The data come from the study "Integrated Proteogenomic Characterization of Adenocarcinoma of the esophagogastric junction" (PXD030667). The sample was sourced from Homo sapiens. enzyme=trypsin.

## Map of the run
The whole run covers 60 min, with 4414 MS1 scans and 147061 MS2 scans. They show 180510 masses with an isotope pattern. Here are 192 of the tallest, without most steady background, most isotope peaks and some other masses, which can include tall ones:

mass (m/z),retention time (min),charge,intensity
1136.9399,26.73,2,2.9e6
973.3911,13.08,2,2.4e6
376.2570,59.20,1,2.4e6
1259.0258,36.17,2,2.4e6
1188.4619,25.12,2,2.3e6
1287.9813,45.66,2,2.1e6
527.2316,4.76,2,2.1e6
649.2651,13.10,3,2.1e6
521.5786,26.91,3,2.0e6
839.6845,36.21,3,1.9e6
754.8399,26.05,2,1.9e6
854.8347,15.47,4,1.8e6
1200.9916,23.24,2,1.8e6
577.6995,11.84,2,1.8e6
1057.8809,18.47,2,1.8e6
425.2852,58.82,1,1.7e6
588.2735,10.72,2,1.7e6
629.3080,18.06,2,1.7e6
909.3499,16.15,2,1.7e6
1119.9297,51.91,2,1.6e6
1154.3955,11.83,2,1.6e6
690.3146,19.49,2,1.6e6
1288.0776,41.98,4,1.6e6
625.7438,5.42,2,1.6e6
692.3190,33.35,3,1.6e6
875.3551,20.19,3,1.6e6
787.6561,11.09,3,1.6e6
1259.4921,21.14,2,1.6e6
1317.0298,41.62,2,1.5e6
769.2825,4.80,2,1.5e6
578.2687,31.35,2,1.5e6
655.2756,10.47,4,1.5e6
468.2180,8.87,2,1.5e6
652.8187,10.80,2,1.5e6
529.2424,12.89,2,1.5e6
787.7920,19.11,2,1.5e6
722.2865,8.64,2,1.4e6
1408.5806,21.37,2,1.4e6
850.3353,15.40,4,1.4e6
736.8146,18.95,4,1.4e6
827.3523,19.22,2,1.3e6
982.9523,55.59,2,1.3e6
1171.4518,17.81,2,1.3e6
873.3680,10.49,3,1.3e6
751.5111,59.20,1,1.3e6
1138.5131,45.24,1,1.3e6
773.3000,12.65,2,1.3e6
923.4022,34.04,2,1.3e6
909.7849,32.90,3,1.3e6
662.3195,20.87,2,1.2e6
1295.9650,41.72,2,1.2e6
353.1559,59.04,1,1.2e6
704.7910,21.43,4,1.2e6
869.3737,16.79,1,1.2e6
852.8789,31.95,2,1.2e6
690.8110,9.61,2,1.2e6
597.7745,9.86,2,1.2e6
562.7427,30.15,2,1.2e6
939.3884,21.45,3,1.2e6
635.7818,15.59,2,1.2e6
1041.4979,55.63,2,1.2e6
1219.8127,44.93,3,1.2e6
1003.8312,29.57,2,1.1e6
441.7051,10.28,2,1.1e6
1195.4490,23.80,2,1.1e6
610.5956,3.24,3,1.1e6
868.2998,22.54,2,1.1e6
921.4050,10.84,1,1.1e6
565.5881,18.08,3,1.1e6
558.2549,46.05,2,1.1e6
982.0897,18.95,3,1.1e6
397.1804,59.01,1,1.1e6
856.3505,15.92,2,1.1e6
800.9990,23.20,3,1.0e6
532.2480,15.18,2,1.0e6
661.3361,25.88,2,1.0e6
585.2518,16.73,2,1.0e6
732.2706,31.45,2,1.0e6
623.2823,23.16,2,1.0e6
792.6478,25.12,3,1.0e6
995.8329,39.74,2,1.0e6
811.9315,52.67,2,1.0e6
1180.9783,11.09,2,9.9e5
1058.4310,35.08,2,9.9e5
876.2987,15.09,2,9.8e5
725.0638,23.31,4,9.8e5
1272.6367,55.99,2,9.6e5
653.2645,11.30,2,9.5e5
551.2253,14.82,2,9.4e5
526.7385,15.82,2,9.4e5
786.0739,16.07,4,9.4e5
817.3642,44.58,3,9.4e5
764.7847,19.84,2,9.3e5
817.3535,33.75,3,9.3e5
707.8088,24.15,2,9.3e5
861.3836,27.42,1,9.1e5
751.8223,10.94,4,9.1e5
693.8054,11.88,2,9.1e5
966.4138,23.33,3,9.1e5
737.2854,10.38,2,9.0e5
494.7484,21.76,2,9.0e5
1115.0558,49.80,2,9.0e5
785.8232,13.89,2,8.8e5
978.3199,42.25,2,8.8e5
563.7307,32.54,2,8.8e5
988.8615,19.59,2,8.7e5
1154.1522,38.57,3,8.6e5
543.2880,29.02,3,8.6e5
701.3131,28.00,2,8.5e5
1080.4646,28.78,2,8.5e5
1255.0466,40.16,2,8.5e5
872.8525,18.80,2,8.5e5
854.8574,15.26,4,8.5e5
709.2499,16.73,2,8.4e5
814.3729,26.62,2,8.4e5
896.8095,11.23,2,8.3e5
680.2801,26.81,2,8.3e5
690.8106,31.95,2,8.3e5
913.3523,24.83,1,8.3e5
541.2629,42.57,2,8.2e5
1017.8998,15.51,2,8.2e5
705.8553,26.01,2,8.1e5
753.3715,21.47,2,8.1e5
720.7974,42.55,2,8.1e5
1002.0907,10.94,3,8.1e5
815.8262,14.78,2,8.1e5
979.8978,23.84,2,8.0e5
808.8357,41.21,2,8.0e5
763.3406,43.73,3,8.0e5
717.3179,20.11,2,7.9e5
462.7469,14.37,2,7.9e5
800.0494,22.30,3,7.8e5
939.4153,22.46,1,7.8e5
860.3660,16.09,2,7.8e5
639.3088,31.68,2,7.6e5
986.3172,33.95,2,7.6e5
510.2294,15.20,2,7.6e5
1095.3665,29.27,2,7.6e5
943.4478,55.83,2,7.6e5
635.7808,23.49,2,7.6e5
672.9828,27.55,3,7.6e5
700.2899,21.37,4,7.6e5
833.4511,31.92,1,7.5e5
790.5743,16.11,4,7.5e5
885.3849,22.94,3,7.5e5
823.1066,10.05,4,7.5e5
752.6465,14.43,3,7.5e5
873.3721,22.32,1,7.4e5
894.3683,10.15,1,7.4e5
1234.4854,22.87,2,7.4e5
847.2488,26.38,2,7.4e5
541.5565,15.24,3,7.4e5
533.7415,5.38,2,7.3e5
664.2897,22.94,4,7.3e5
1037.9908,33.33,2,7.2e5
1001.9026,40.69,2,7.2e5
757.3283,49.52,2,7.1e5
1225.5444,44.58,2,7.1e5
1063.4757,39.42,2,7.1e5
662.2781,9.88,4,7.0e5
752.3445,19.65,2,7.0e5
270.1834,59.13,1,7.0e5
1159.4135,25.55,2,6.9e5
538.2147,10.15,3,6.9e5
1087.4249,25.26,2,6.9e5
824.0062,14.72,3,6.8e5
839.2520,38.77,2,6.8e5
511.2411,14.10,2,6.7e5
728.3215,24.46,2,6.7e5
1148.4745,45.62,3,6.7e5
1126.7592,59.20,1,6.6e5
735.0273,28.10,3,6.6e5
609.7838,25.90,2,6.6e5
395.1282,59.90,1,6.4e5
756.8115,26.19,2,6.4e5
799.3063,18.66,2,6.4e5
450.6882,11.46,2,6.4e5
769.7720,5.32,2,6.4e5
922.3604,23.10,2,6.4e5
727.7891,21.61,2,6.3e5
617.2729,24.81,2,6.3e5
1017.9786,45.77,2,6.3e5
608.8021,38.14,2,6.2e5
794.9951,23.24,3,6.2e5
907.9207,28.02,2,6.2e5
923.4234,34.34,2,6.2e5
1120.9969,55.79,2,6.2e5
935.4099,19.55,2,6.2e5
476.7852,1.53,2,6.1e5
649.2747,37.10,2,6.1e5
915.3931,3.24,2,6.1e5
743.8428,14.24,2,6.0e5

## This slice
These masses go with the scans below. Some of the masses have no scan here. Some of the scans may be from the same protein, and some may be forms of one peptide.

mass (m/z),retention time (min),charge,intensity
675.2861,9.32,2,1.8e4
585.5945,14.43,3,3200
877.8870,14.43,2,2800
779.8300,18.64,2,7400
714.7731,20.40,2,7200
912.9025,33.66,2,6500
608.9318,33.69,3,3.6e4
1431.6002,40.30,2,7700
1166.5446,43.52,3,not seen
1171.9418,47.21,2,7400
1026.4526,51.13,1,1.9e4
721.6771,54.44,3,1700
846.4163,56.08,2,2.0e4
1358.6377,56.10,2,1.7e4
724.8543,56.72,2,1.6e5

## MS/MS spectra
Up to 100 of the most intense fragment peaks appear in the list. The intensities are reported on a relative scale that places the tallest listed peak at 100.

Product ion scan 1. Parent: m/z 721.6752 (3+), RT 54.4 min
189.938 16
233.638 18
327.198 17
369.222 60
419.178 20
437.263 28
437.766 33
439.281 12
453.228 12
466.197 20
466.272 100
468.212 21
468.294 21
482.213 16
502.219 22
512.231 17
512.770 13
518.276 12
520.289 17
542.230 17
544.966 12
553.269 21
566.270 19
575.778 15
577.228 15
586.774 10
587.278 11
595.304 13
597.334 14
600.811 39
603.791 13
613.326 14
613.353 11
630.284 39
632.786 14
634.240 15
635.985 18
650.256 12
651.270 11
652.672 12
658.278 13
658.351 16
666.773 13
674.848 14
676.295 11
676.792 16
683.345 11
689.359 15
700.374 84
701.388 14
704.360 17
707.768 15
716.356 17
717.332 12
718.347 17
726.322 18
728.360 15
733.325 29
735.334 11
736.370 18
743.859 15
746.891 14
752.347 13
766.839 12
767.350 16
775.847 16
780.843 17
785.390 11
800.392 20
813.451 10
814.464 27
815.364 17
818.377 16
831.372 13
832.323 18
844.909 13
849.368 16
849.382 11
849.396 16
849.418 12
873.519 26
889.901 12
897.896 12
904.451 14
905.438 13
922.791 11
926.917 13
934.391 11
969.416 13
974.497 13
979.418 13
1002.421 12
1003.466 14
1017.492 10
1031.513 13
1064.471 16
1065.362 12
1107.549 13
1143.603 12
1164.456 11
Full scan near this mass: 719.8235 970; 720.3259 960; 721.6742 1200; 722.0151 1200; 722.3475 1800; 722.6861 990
Fragment ions: 369.222 = y3 | 466.272 = y4 | 233.638 = y4^2+ | 613.353 = y5 | 700.374 = y6 | 813.451 = y7 | 1143.603 = y10 | 600.811 = y11^2+ | 1017.492 = y18^2+ | 482.213 = b8^2+ | 775.847 = b14^2+ | 849.382 = b15^2+ | 897.896 = b16^2+ | 683.345 = y6-NH3 | 844.909 = y15-NH3^2+ | 752.347 = b7-H3PO4 | 832.323 = b7-H2O | 1002.421 = b9-H2O | 502.219 = b9-NH3^2+ | 518.276 = b10-H3PO4^2+ | 586.774 = b11-H2O^2+ | 666.773 = b12-H2O^2+ | 766.839 = b14-H2O^2+ | 767.350 = b14-NH3^2+ | 800.392 = b15-H3PO4^2+ | 587.278 = b11-H2O^2+ M+1
Best match: EAEKS[+79.9663]PQLGLGC[+57.0215]LSFPPPR
Match probability: 0.99
Close rivals: nothing close
Protein: WD repeat-containing protein WRAP73 (WRAP73, Q9P2S5)

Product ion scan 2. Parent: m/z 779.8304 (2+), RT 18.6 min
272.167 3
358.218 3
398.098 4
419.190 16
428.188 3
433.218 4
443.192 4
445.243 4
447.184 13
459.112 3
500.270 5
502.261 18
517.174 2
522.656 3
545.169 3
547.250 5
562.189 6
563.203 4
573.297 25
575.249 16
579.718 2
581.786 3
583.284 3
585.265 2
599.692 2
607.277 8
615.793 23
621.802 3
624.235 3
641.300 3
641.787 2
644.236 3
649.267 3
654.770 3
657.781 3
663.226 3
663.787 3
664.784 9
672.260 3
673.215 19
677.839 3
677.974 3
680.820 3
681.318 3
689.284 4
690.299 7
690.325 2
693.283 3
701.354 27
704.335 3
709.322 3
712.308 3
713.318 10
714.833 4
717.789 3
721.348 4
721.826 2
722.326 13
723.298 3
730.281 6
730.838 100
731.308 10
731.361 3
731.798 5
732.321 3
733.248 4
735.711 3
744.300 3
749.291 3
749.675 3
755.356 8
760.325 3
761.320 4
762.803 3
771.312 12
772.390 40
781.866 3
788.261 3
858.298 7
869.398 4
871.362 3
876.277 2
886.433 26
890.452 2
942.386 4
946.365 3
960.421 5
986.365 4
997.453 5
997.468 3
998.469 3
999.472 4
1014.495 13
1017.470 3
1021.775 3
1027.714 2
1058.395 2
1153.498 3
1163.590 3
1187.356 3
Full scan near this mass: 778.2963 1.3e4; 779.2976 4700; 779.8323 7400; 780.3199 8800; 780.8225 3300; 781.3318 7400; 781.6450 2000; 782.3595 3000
Fragment ions: 445.243 = y4 | 502.261 = y5 | 573.297 = y6 | 701.354 = y7 | 772.390 = y8 | 886.433 = y9 | 1014.495 = y10 | 664.784 = y12^2+ | 398.098 = b3 | 545.169 = b4 | 673.215 = b5 | 858.298 = b7 | 986.365 = b8 | 755.356 = y8-NH3 | 869.398 = y9-NH3 | 997.468 = y10-NH3 | 615.793 = y12-H3PO4^2+ | 447.184 = b4-H3PO4 | 575.249 = b5-H3PO4 | 689.284 = b6-H3PO4 | 760.325 = b7-H3PO4 | 730.838 = prec-H3PO4^2+ | 771.312 = prec-NH3^2+ | 998.469 = y10-NH3 M+1 | 999.472 = y10-NH3 M+2
Best match: TES[+79.9663]FQNAQAGSNPK
Match probability: 0.95
Close rivals: nothing close
Protein: A-kinase anchor protein 1, mitochondrial (AKAP1, Q92667)

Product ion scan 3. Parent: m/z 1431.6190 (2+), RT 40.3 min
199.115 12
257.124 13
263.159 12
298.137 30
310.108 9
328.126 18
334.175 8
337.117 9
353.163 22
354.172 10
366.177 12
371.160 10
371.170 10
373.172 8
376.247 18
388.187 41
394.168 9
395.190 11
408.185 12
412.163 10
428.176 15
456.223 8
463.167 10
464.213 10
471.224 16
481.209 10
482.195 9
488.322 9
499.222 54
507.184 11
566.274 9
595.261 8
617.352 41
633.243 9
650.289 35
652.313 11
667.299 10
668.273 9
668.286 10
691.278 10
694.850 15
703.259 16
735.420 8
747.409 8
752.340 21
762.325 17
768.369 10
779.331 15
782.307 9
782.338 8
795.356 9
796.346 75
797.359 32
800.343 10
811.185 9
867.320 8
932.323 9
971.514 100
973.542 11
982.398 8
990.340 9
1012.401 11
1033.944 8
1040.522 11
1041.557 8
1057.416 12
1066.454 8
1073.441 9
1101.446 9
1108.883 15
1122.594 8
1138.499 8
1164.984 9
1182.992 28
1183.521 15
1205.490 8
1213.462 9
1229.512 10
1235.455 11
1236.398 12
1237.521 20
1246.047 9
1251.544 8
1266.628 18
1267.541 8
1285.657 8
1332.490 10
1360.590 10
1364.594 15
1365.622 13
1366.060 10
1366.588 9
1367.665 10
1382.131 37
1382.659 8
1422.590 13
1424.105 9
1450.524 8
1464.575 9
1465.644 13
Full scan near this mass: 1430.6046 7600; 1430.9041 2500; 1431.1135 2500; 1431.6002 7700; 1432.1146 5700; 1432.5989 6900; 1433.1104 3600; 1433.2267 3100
Fragment ions: 488.322 = y4 | 617.352 = y5 | 971.514 = y8 | 1138.499 = y9 | 1267.541 = y10 | 1364.594 = y11 | 1465.644 = y12 | 1033.944 = y18^2+ | 257.124 = b3 | 371.170 = b4 | 499.222 = b5 | 667.299 = b7 | 796.346 = b8 | 1237.521 = b13 | 1040.522 = y9-H3PO4 | 1266.628 = y11-H3PO4 | 1367.665 = y12-H3PO4 | 353.163 = b4-H2O | 481.209 = b5-H2O | 482.195 = b5-NH3 | 650.289 = b7-NH3 | 779.331 = b8-NH3 | 471.224 = a5 | 1422.590 = prec-H2O^2+ | 298.137 = int(PAE) | 395.190 = int(PAEP)
Best match: AGQNQPAEPDASAC[+57.0215]TPES[+79.9663]PQEELLSR
Match probability: 0.90
Close rivals: nothing close
Protein: Junctional cadherin 5-associated protein (JCAD, Q9P266)

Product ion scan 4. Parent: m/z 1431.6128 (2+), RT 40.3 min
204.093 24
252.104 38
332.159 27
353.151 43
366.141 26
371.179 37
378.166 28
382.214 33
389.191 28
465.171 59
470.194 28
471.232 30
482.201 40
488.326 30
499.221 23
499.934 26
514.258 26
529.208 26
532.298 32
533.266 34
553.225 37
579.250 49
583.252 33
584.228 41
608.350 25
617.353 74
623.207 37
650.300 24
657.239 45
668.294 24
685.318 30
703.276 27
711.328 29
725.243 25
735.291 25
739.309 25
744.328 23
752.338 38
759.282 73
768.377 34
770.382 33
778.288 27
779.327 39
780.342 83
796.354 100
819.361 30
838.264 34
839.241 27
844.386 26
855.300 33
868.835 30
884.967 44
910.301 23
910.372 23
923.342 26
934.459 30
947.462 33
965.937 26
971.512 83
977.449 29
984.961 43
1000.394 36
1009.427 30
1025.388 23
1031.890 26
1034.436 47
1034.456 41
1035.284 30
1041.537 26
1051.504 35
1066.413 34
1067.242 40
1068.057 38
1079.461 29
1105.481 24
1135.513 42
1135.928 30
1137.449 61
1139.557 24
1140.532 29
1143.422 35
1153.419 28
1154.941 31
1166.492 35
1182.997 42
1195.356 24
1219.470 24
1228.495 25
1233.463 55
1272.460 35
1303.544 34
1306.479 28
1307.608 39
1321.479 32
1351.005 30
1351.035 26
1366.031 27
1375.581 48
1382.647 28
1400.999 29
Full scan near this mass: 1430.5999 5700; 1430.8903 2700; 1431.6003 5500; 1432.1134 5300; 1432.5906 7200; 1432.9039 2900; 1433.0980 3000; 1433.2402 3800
Fragment ions: 488.326 = y4 | 617.353 = y5 | 971.512 = y8 | 1303.544 = y23^2+ | 499.221 = b5 | 796.354 = b8 | 1079.461 = b11 | 1166.492 = b12 | 984.961 = y18-H3PO4^2+ | 353.151 = b4-H2O | 482.201 = b5-NH3 | 579.250 = b6-NH3 | 779.327 = b8-NH3
Best match: AGQNQPAEPDASAC[+57.0215]TPES[+79.9663]PQEELLSR
Match probability: 0.45
Close rivals: AGQNQPAEPDASAC[+57.0215]T[+79.9663]PESPQEELLSR (0.15)
The site of the modification is ambiguous.
Protein: Junctional cadherin 5-associated protein (JCAD, Q9P266), if the peptide is right

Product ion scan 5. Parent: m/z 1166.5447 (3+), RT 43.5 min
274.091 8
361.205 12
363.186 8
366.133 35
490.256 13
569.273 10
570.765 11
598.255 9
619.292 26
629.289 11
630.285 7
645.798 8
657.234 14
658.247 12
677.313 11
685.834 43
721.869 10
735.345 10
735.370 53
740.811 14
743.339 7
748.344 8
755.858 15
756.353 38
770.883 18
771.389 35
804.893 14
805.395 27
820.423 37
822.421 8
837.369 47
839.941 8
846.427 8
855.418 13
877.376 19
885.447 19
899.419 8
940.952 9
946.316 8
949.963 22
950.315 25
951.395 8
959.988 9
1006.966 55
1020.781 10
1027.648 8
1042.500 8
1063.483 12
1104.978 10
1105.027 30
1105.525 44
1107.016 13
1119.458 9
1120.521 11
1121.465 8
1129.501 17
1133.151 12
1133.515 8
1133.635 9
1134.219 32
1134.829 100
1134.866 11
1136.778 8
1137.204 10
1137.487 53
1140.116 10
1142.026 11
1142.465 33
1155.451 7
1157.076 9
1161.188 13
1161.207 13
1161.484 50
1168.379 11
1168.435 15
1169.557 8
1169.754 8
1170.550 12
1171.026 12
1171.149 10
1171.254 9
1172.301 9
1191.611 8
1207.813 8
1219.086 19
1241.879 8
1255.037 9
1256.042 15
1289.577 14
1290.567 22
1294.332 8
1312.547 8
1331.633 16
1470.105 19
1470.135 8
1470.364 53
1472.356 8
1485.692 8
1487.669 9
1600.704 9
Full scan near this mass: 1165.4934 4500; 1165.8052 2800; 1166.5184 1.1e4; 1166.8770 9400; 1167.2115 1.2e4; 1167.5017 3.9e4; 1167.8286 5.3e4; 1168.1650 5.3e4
Fragment ions: 363.186 = y3 | 837.369 = y7 | 1063.483 = y9 | 1289.577 = y11 | 1485.692 = y13 | 743.339 = y13^2+ | 1600.704 = y14 | 1487.669 = y27^2+ | 677.313 = b12^2+ | 804.893 = b15^2+ | 855.418 = b16^2+ | 1006.966 = b19^2+ | 1105.027 = b21^2+ | 1191.611 = y11-H3PO4 | 1171.026 = y22-H2O^2+ | 846.427 = b16-H2O^2+ | 940.952 = b18-NH3^2+ | 805.395 = b15^2+ M+1 | 1105.525 = b21^2+ M+1
Best match: RAPQAFEHSDVDGVVTSTDPVPEPEPS[+79.9663]PLESK
Match probability: 0.60
Close rivals: RAPQAFEHSDVDGVVTSTDPVPEPEPSPLES[+79.9663]K (0.30)
The site of the modification is ambiguous.
Protein: Junctional cadherin 5-associated protein (JCAD, Q9P266)

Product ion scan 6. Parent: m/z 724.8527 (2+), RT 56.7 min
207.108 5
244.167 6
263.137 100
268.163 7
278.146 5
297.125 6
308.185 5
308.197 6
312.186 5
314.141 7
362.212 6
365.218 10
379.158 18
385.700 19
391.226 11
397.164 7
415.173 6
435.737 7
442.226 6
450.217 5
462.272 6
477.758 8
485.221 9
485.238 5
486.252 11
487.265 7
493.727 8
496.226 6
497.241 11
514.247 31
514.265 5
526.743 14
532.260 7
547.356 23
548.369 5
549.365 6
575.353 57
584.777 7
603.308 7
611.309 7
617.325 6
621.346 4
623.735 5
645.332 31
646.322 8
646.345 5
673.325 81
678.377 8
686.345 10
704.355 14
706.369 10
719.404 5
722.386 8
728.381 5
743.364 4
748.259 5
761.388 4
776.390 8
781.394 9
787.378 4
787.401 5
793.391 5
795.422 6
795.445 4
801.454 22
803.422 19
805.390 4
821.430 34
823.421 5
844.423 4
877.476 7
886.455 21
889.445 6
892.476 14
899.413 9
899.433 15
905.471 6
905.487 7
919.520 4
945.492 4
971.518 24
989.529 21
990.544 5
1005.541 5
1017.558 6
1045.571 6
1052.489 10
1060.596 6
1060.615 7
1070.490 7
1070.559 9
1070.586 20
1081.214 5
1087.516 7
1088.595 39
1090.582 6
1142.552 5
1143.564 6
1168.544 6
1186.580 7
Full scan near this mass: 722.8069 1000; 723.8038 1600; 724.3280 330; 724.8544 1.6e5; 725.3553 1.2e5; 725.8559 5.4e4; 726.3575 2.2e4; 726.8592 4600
Fragment ions: 263.137 = y2 | 362.212 = y3 | 776.390 = y7 | 673.325 = b6 | 899.433 = b8 | 1087.516 = b10 | 1186.580 = b11 | 268.163 = b3-H3PO4 | 365.218 = b4-H3PO4 | 462.272 = b5-H3PO4 | 575.353 = b6-H3PO4 | 801.454 = b8-H3PO4 | 989.529 = b10-H3PO4 | 1088.595 = b11-H3PO4 | 308.197 = int(PPL) | 611.309 = int(PESTVP)
Best match: AIT[+79.9663]PPLPESTVPF
Match probability: 0.99
Close rivals: nothing close
Protein: A-kinase anchor protein 1, mitochondrial (AKAP1, Q92667)

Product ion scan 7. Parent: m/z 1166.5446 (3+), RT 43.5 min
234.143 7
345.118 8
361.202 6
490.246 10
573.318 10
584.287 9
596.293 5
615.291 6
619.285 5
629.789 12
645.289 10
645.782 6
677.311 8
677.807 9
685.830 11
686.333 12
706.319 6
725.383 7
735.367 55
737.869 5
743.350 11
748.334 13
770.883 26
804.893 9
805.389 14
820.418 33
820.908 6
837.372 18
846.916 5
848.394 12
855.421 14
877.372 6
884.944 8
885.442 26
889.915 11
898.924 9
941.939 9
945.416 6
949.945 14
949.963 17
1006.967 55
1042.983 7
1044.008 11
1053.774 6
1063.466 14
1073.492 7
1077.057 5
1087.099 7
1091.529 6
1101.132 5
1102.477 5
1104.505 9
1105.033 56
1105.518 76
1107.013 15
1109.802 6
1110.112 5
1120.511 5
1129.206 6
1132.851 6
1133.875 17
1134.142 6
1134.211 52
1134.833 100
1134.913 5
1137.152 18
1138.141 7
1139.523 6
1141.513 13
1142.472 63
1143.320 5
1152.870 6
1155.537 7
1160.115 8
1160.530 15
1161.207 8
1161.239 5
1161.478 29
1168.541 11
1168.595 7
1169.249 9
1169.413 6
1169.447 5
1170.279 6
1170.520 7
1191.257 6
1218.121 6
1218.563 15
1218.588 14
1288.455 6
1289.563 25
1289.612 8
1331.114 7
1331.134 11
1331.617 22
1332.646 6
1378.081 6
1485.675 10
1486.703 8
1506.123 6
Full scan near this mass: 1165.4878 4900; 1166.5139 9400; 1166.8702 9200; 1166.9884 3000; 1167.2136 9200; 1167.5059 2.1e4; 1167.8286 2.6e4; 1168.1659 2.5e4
Fragment ions: 234.143 = y2 | 573.318 = y5 | 837.372 = y7 | 1063.466 = y9 | 1289.563 = y11 | 645.289 = y11^2+ | 1485.675 = y13 | 743.350 = y13^2+ | 945.416 = y17^2+ | 1139.523 = b10 | 677.311 = b12^2+ | 804.893 = b15^2+ | 855.421 = b16^2+ | 898.924 = b17^2+ | 1006.967 = b19^2+ | 1105.033 = b21^2+ | 1331.134 = b25^2+ | 596.293 = y11-H3PO4^2+ | 846.916 = b16-NH3^2+ | 889.915 = b17-H2O^2+ | 1133.875 = prec-H3PO4^3+ | 1160.530 = prec-H2O^3+ | 677.807 = b12^2+ M+1 | 805.389 = b15^2+ M+1 | 1134.211 = prec-H3PO4^3+ M+1
Best match: RAPQAFEHSDVDGVVTSTDPVPEPEPS[+79.9663]PLESK
Match probability: 0.85
Close rivals: nothing close
Protein: Junctional cadherin 5-associated protein (JCAD, Q9P266)

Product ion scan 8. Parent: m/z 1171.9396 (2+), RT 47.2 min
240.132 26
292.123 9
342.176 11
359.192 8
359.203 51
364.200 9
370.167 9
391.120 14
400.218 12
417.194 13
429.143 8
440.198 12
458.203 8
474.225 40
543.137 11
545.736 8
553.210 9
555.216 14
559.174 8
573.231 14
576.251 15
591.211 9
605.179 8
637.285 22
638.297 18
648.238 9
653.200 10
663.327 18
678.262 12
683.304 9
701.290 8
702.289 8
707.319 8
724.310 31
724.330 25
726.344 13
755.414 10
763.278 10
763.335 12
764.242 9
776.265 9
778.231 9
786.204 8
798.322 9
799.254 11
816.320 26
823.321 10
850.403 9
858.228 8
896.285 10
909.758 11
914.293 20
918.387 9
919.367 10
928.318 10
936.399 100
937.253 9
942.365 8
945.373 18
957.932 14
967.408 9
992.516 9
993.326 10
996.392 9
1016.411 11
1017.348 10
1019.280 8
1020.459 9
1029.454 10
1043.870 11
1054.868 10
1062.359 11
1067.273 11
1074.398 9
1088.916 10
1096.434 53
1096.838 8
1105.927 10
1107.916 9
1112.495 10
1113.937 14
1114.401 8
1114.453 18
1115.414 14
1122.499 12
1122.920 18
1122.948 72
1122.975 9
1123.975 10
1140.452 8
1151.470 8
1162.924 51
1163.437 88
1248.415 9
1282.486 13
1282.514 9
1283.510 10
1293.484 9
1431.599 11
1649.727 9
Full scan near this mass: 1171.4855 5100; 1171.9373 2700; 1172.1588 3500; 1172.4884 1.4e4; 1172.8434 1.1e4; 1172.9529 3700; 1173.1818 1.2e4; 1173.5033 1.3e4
Fragment ions: 359.203 = y3 | 474.225 = y4 | 637.285 = y5 | 724.330 = y6 | 936.399 = y8 | 1096.434 = y9 | 1282.514 = y10 | 799.254 = b6 | 914.293 = b7 | 342.176 = y3-NH3 | 918.387 = y8-H2O | 919.367 = y8-NH3 | 240.132 = b2-H2O | 458.203 = b4-H3PO4 | 573.231 = b5-H3PO4 | 653.200 = b5-H2O | 701.290 = b6-H3PO4 | 816.320 = b7-H3PO4 | 896.285 = b7-H2O | 1122.948 = prec-H3PO4^2+ | 1162.924 = prec-H2O^2+ | 1163.437 = prec-NH3^2+ | 1283.510 = y10 M+1
Best match: EKS[+79.9663]MDQDFWC[+57.0215]PDSYDPSR
Match probability: 0.99
Close rivals: nothing close
Protein: Junctional cadherin 5-associated protein (JCAD, Q9P266)

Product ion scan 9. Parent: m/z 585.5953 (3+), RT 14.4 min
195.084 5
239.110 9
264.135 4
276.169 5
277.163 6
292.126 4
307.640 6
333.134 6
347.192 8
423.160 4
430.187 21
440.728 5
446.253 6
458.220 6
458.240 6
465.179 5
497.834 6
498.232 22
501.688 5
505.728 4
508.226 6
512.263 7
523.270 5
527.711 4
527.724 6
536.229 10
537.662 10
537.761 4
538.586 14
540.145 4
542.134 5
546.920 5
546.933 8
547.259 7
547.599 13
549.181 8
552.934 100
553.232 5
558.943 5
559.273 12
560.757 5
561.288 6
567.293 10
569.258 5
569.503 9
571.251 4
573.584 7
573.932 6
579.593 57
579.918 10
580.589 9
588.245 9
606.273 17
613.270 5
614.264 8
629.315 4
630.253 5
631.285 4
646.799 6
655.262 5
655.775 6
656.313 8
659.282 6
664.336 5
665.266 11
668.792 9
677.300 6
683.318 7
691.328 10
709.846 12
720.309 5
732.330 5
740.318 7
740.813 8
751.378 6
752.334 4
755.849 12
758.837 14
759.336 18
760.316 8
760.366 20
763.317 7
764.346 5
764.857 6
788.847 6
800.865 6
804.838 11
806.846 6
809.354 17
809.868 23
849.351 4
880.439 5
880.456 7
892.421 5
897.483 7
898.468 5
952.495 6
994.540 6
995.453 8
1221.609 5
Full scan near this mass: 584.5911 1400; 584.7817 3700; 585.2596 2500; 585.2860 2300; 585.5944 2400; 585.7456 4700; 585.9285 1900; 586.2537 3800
Fragment ions: 347.192 = y3 | 446.253 = y4 | 995.453 = y8 | 498.232 = y8^2+ | 613.270 = y10^2+ | 677.300 = y11^2+ | 758.837 = y12^2+ | 809.354 = y13^2+ | 239.110 = b2 | 631.285 = b5 | 760.316 = b6 | 655.262 = b10^2+ | 740.318 = b12^2+ | 804.838 = b13^2+ | 897.483 = y8-H3PO4 | 668.792 = y11-NH3^2+ | 709.846 = y12-H3PO4^2+ | 760.366 = y13-H3PO4^2+ | 614.264 = b5-NH3 | 606.273 = b10-H3PO4^2+ | 691.328 = b12-H3PO4^2+ | 755.849 = b13-H3PO4^2+ | 732.330 = a6 | 552.934 = prec-H3PO4^3+ | 579.593 = prec-H2O^3+ | 579.918 = prec-NH3^3+ | 264.135 = int(YQ-CO) | 292.126 = int(YQ) | 508.226 = int(RT[+79.9663]VA) | 720.309 = int(PDRT[+79.9663]VA) | 740.813 = b12^2+ M+1 | 759.336 = y12^2+ M+1
Best match: HTYQTEPDRT[+79.9663]VAEK
Match probability: 0.99
Close rivals: nothing close
Protein: AMP deaminase 3 (AMPD3, Q01432)

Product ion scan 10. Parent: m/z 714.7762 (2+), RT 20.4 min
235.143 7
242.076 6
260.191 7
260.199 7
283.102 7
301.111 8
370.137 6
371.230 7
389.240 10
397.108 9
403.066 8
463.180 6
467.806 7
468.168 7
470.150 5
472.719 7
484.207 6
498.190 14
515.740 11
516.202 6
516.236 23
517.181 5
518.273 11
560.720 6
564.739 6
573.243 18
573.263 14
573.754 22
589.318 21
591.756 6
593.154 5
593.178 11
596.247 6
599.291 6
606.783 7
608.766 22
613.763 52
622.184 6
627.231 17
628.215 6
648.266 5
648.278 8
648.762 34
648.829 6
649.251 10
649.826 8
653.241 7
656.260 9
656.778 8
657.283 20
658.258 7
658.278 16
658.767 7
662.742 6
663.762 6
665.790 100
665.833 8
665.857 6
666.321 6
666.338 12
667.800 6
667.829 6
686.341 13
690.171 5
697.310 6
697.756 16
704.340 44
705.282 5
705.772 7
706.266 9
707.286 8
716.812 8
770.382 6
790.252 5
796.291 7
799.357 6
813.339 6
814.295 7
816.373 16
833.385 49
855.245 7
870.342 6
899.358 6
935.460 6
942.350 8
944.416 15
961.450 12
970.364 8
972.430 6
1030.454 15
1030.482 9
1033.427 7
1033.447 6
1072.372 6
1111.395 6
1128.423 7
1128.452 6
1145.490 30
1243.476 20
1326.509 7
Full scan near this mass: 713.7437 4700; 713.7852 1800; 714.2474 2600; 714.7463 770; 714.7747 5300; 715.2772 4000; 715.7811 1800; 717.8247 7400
Fragment ions: 260.199 = y2 | 389.240 = y3 | 518.273 = y4 | 589.318 = y5 | 704.340 = y6 | 833.385 = y7 | 961.450 = y8 | 1128.452 = y9 | 1243.476 = y10 | 301.111 = b3 | 371.230 = y3-H2O | 686.341 = y6-H2O | 816.373 = y7-NH3 | 944.416 = y8-NH3 | 472.719 = y8-NH3^2+ | 1030.482 = y9-H3PO4 | 515.740 = y9-H3PO4^2+ | 1145.490 = y10-H3PO4 | 573.243 = y10-H3PO4^2+ | 608.766 = y11-H3PO4^2+ | 648.762 = y11-H2O^2+ | 649.251 = y11-NH3^2+ | 283.102 = b3-H2O | 370.137 = b4-H3PO4 | 498.190 = b5-H3PO4 | 627.231 = b6-H3PO4 | 942.350 = b9-H3PO4 | 665.790 = prec-H3PO4^2+ | 705.772 = prec-H2O^2+ | 706.266 = prec-NH3^2+
Best match: NADS[+79.9663]QEDAEELK
Match probability: 0.99
Close rivals: nothing close
Protein: Junctional cadherin 5-associated protein (JCAD, Q9P266)

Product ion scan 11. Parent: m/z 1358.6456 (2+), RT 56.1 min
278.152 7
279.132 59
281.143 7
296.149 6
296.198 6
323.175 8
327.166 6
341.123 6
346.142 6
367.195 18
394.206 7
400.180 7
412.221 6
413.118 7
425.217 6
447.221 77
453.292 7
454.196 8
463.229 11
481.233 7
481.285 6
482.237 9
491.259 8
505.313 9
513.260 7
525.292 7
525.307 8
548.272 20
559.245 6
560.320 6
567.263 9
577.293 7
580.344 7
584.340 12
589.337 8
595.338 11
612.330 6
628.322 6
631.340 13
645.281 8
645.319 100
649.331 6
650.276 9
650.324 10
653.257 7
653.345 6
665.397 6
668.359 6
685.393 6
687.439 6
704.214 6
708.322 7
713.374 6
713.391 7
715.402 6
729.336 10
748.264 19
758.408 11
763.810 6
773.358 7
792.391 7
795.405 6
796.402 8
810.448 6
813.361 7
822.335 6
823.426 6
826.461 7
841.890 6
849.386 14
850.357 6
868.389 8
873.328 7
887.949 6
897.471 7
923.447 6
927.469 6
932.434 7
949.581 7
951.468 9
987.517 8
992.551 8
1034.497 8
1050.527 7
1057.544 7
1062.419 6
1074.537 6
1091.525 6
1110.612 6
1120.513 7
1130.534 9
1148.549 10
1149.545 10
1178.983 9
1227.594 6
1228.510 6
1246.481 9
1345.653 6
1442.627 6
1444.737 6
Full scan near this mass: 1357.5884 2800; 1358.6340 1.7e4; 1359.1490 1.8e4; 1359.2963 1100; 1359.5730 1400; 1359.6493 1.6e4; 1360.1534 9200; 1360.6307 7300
Fragment ions: 279.132 = y2 | 447.221 = y4 | 548.272 = y5 | 645.319 = y6 | 758.408 = y7 | 1074.537 = y11 | 394.206 = b5 | 481.233 = b6 | 649.331 = b8 | 1442.627 = b15 | 463.229 = b6-H2O | 849.386 = b10-H2O | 1228.510 = b13-H2O | 327.166 = int(PAAS) | 367.195 = int(PTPA)
Best match: GPPAASPAMSPTT[+79.9663]PVVTGATSLPTPAPY
Match probability: 0.40
Close rivals: GPPAASPAMS[+79.9663]PTTPVVTGATSLPTPAPY (0.40); GPPAASPAMSPT[+79.9663]TPVVTGATSLPTPAPY (0.05)
The site of the modification is ambiguous.
Protein: AMP deaminase 3 (AMPD3, Q01432)

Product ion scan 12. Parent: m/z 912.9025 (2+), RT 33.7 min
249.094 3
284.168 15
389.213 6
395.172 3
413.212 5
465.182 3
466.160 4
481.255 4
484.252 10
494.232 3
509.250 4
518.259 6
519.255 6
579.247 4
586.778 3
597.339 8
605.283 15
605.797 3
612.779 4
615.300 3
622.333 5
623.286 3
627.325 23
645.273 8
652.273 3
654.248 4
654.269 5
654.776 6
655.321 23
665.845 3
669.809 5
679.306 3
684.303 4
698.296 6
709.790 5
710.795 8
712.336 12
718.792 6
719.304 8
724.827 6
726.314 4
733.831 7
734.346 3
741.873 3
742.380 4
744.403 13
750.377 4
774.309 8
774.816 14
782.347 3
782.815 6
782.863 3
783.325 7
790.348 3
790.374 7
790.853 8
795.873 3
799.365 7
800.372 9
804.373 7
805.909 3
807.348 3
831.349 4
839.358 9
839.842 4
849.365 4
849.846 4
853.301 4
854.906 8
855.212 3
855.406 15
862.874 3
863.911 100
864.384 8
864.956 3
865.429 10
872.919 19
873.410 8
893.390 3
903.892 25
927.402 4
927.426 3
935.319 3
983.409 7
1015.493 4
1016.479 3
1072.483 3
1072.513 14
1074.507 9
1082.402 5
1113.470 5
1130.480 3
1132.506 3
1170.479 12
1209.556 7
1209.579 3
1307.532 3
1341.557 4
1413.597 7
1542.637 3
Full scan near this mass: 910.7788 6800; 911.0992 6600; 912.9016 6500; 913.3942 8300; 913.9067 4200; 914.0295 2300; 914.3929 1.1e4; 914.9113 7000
Fragment ions: 284.168 = y2 | 413.212 = y3 | 484.252 = y4 | 597.339 = y5 | 744.403 = y6 | 1113.470 = y9 | 1170.479 = y10 | 1307.532 = y11 | 654.269 = y11^2+ | 718.792 = y12^2+ | 782.815 = y13^2+ | 839.358 = y14^2+ | 389.213 = b3 | 518.259 = b4 | 655.321 = b5 | 712.336 = b6 | 799.365 = b7 | 1341.557 = b11 | 839.842 = b14^2+ | 893.390 = y7-H2O | 1015.493 = y9-H3PO4 | 1072.513 = y10-H3PO4 | 1209.556 = y11-H3PO4 | 605.283 = y11-H3PO4^2+ | 645.273 = y11-H2O^2+ | 669.809 = y12-H3PO4^2+ | 709.790 = y12-H2O^2+ | 733.831 = y13-H3PO4^2+ | 774.309 = y13-NH3^2+ | 790.374 = y14-H3PO4^2+ | 782.347 = b7-NH3 | 983.409 = b9-H3PO4 | 1130.480 = b10-H3PO4 | 698.296 = b12-NH3^2+ | 790.853 = b14-H3PO4^2+ | 831.349 = b14-NH3^2+ | 627.325 = a5 | 863.911 = prec-H3PO4^2+ | 903.892 = prec-H2O^2+ | 654.776 = y11^2+ M+1 | 774.816 = y13-NH3^2+ M+1
Best match: FLQEHGSDS[+79.9663]FLAEHK
Match probability: 0.98
Close rivals: nothing close
Protein: Peptidyl-prolyl cis-trans isomerase FKBP3 (FKBP3, Q00688)

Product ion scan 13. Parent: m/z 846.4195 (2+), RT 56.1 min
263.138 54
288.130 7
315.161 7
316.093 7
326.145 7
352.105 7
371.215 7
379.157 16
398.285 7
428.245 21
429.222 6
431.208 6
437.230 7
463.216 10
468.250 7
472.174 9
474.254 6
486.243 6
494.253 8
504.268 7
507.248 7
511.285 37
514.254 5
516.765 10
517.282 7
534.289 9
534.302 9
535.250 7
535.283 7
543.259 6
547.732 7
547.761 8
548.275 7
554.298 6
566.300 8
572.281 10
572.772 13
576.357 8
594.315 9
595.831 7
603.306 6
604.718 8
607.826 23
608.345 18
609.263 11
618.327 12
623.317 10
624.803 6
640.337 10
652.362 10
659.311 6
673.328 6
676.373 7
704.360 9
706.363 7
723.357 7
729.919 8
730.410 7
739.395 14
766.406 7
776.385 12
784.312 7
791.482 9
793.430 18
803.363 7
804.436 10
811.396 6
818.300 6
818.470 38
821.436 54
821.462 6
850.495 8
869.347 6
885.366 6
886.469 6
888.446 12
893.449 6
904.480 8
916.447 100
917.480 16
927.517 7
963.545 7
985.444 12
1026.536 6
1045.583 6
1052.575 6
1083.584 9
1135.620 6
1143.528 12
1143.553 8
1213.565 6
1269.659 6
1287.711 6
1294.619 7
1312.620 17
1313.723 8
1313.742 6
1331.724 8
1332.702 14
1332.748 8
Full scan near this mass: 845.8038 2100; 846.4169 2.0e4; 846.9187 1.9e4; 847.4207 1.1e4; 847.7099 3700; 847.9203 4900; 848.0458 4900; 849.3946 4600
Relative to scan 6, this peptide measures about 243.13 Da heavier. Shared peaks include that scan's y2 and y7. Shifted by that mass: that scan's b6 to 916.447 (b8 here).
Fragment ions: 263.138 = y2 | 776.385 = y7 | 1083.584 = y10 | 315.161 = b3 | 428.245 = b4 | 609.263 = b5 | 803.363 = b7 | 916.447 = b8 | 507.248 = b9^2+ | 511.285 = b5-H3PO4 | 608.345 = b6-H3PO4 | 818.470 = b8-H3PO4 | 566.300 = b11-H3PO4^2+ | 1312.620 = b12-H2O | 1331.724 = b13-H3PO4 | 534.289 = int(PPLPE)
Best match: DKAIT[+79.9663]PPLPESTVPF
Match probability: 0.99
Close rivals: nothing close
Protein: A-kinase anchor protein 1, mitochondrial (AKAP1, Q92667)

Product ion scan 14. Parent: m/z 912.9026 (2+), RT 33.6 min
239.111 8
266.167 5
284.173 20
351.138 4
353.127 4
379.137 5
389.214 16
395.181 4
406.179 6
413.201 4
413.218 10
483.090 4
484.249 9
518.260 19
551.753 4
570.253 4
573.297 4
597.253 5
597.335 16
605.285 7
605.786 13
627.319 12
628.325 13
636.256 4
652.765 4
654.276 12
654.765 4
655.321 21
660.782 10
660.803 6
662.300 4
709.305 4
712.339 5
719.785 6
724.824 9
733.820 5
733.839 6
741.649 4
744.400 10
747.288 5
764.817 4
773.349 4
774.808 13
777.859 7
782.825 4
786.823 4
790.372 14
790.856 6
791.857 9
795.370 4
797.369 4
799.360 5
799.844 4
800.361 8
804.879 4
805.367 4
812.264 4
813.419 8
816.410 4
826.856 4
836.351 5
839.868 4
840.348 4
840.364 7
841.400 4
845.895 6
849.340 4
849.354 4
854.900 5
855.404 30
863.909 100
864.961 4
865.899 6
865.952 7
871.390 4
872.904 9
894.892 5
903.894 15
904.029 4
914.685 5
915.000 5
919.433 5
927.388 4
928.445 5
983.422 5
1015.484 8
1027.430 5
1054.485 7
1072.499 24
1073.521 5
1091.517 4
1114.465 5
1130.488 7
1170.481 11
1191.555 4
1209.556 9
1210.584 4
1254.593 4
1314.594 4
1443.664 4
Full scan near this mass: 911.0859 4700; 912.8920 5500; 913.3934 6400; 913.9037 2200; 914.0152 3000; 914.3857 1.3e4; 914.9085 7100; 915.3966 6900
Same precursor as scan 12 and at about the same time. The peaks in common include scan 12's y2, y3, y4, y5, y6, y10, y11^2+ and y13^2+.
Fragment ions: 284.173 = y2 | 413.218 = y3 | 484.249 = y4 | 597.335 = y5 | 744.400 = y6 | 1170.481 = y10 | 654.276 = y11^2+ | 782.825 = y13^2+ | 389.214 = b3 | 518.260 = b4 | 655.321 = b5 | 712.339 = b6 | 799.360 = b7 | 813.419 = y7-H3PO4 | 928.445 = y8-H3PO4 | 1015.484 = y9-H3PO4 | 1072.499 = y10-H3PO4 | 1209.556 = y11-H3PO4 | 605.285 = y11-H3PO4^2+ | 733.839 = y13-H3PO4^2+ | 790.372 = y14-H3PO4^2+ | 983.422 = b9-H3PO4 | 1130.488 = b10-H3PO4 | 1314.594 = b12-H3PO4 | 1443.664 = b13-H3PO4 | 790.856 = b14-H3PO4^2+ | 863.909 = prec-H3PO4^2+ | 903.894 = prec-H2O^2+
Best match: FLQEHGSDS[+79.9663]FLAEHK
Match probability: 0.95
Close rivals: nothing close
Protein: Peptidyl-prolyl cis-trans isomerase FKBP3 (FKBP3, Q00688)

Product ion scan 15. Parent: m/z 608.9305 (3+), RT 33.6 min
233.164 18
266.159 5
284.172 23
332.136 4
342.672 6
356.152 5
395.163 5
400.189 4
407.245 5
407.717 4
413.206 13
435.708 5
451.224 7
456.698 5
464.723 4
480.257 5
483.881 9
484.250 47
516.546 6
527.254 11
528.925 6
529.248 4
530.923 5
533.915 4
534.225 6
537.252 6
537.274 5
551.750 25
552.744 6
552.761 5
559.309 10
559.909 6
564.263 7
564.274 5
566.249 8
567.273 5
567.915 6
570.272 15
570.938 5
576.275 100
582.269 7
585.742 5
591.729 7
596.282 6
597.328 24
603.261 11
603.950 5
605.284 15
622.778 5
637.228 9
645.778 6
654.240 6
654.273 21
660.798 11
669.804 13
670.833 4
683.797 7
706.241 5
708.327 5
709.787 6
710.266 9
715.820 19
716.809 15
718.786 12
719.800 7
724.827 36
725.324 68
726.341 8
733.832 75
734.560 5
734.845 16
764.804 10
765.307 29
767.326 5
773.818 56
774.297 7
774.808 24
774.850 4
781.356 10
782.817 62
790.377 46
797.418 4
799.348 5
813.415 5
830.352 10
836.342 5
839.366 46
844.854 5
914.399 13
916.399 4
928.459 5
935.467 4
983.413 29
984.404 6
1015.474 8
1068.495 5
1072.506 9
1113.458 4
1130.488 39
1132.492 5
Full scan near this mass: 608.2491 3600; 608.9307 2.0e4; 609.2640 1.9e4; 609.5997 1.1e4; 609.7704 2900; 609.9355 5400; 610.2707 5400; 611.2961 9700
The same neutral mass as scan 12, at another charge and at about the same time. Shared peaks include scan 12's y3, y4, y5, y9, y11^2+, y12^2+, y13^2+ and y14^2+.
Fragment ions: 284.172 = y2 | 413.206 = y3 | 484.250 = y4 | 597.328 = y5 | 1113.458 = y9 | 585.742 = y10^2+ | 654.273 = y11^2+ | 718.786 = y12^2+ | 782.817 = y13^2+ | 839.366 = y14^2+ | 559.909 = y14^3+ | 400.189 = b7^2+ | 914.399 = b8 | 266.159 = y2-H2O | 813.415 = y7-H3PO4 | 928.459 = y8-H3PO4 | 464.723 = y8-H3PO4^2+ | 1015.474 = y9-H3PO4 | 1072.506 = y10-H3PO4 | 605.284 = y11-H3PO4^2+ | 669.804 = y12-H3PO4^2+ | 709.787 = y12-H2O^2+ | 733.832 = y13-H3PO4^2+ | 773.818 = y13-H2O^2+ | 774.297 = y13-NH3^2+ | 790.377 = y14-H3PO4^2+ | 830.352 = y14-H2O^2+ | 781.356 = b7-H2O | 983.413 = b9-H3PO4 | 1130.488 = b10-H3PO4 | 233.164 = a2 | 576.275 = prec-H3PO4^3+ | 603.261 = prec-NH3^3+ | 395.163 = int(QEH)
Best match: FLQEHGSDS[+79.9663]FLAEHK
Match probability: 0.99
Close rivals: nothing close
Protein: Peptidyl-prolyl cis-trans isomerase FKBP3 (FKBP3, Q00688)

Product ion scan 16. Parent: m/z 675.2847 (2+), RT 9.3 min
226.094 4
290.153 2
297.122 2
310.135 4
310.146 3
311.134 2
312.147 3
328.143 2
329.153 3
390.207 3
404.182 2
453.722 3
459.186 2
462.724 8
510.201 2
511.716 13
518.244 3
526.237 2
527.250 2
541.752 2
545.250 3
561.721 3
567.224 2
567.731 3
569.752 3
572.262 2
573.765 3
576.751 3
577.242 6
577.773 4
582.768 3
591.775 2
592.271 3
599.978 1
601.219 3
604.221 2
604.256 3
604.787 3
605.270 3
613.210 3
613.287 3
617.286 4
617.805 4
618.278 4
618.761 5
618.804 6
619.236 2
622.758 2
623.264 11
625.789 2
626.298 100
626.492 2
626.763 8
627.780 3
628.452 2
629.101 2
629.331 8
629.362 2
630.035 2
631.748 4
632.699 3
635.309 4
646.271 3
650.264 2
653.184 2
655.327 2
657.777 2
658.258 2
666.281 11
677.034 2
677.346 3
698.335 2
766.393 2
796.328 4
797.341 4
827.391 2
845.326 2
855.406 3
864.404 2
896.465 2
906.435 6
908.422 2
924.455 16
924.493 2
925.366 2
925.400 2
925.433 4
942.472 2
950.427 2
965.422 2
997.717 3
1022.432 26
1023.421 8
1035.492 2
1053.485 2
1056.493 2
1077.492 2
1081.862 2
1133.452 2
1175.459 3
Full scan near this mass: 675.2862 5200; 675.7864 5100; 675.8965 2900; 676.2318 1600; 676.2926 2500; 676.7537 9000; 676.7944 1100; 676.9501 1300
Fragment ions: 404.182 = y3 | 629.331 = y5 | 796.328 = y6 | 925.366 = y7 | 1022.432 = y8 | 511.716 = y8^2+ | 626.763 = y10^2+ | 328.143 = b3 | 1175.459 = b10 | 827.391 = y7-H3PO4 | 924.455 = y8-H3PO4 | 462.724 = y8-H3PO4^2+ | 1053.485 = y9-H3PO4 | 1133.452 = y9-H2O | 527.250 = y9-H3PO4^2+ | 567.224 = y9-H2O^2+ | 567.731 = y9-NH3^2+ | 577.773 = y10-H3PO4^2+ | 310.135 = b3-H2O | 623.264 = b6-H3PO4 | 1077.492 = b10-H3PO4 | 626.298 = prec-H3PO4^2+ | 666.281 = prec-H2O^2+
Best match: PTEPES[+79.9663]PKNDR
Match probability: 0.99
Close rivals: nothing close
Protein: TNFAIP3-interacting protein 1 (TNIP1, Q15025)

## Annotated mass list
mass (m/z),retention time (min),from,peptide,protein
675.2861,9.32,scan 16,PTEPES[+79.9663]PKNDR,TNIP1
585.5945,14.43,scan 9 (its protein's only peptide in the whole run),HTYQTEPDRT[+79.9663]VAEK,AMPD3 (rests on one peptide)
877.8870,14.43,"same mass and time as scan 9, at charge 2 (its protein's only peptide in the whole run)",HTYQTEPDRT[+79.9663]VAEK,AMPD3 (rests on one peptide)
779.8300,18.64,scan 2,TES[+79.9663]FQNAQAGSNPK,AKAP1
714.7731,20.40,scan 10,NADS[+79.9663]QEDAEELK,JCAD
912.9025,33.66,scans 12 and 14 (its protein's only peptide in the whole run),FLQEHGSDS[+79.9663]FLAEHK,FKBP3 (rests on one peptide)
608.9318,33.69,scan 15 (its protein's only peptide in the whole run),FLQEHGSDS[+79.9663]FLAEHK,FKBP3 (rests on one peptide)
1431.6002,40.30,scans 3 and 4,AGQNQPAEPDASAC[+57.0215]TPES[+79.9663]PQEELLSR,JCAD
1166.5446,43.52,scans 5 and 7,RAPQAFEHSDVDGVVTSTDPVPEPEPS[+79.9663]PLESK,JCAD
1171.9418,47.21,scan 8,EKS[+79.9663]MDQDFWC[+57.0215]PDSYDPSR,JCAD
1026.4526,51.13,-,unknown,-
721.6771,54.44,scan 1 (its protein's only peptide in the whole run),EAEKS[+79.9663]PQLGLGC[+57.0215]LSFPPPR,WRAP73 (rests on one peptide)
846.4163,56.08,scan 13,DKAIT[+79.9663]PPLPESTVPF,AKAP1
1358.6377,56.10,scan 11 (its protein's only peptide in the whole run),GPPAASPAMSPTT[+79.9663]PVVTGATSLPTPAPY (site uncertain),AMPD3 (rests on one peptide)
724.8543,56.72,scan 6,AIT[+79.9663]PPLPESTVPF,AKAP1

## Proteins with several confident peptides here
- Scans 2, 6 and 13: 3 peptides of A-kinase anchor protein 1, mitochondrial (AKAP1, Q92667). These scans cover residues 529-543 and 590-603 of its 903 residues.
- Scans 3, 5, 7, 8 and 10: 4 peptides of Junctional cadherin 5-associated protein (JCAD, Q9P266). These scans cover residues 1106-1131, 1168-1199, 1278-1289 and 1338-1355 of its 1359 residues. Scan 4 may belong here too.
- Scans 9 and 11: 2 peptides of AMP deaminase 3 (AMPD3, Q01432). These scans cover residues 98-125 and 335-348 of its 767 residues.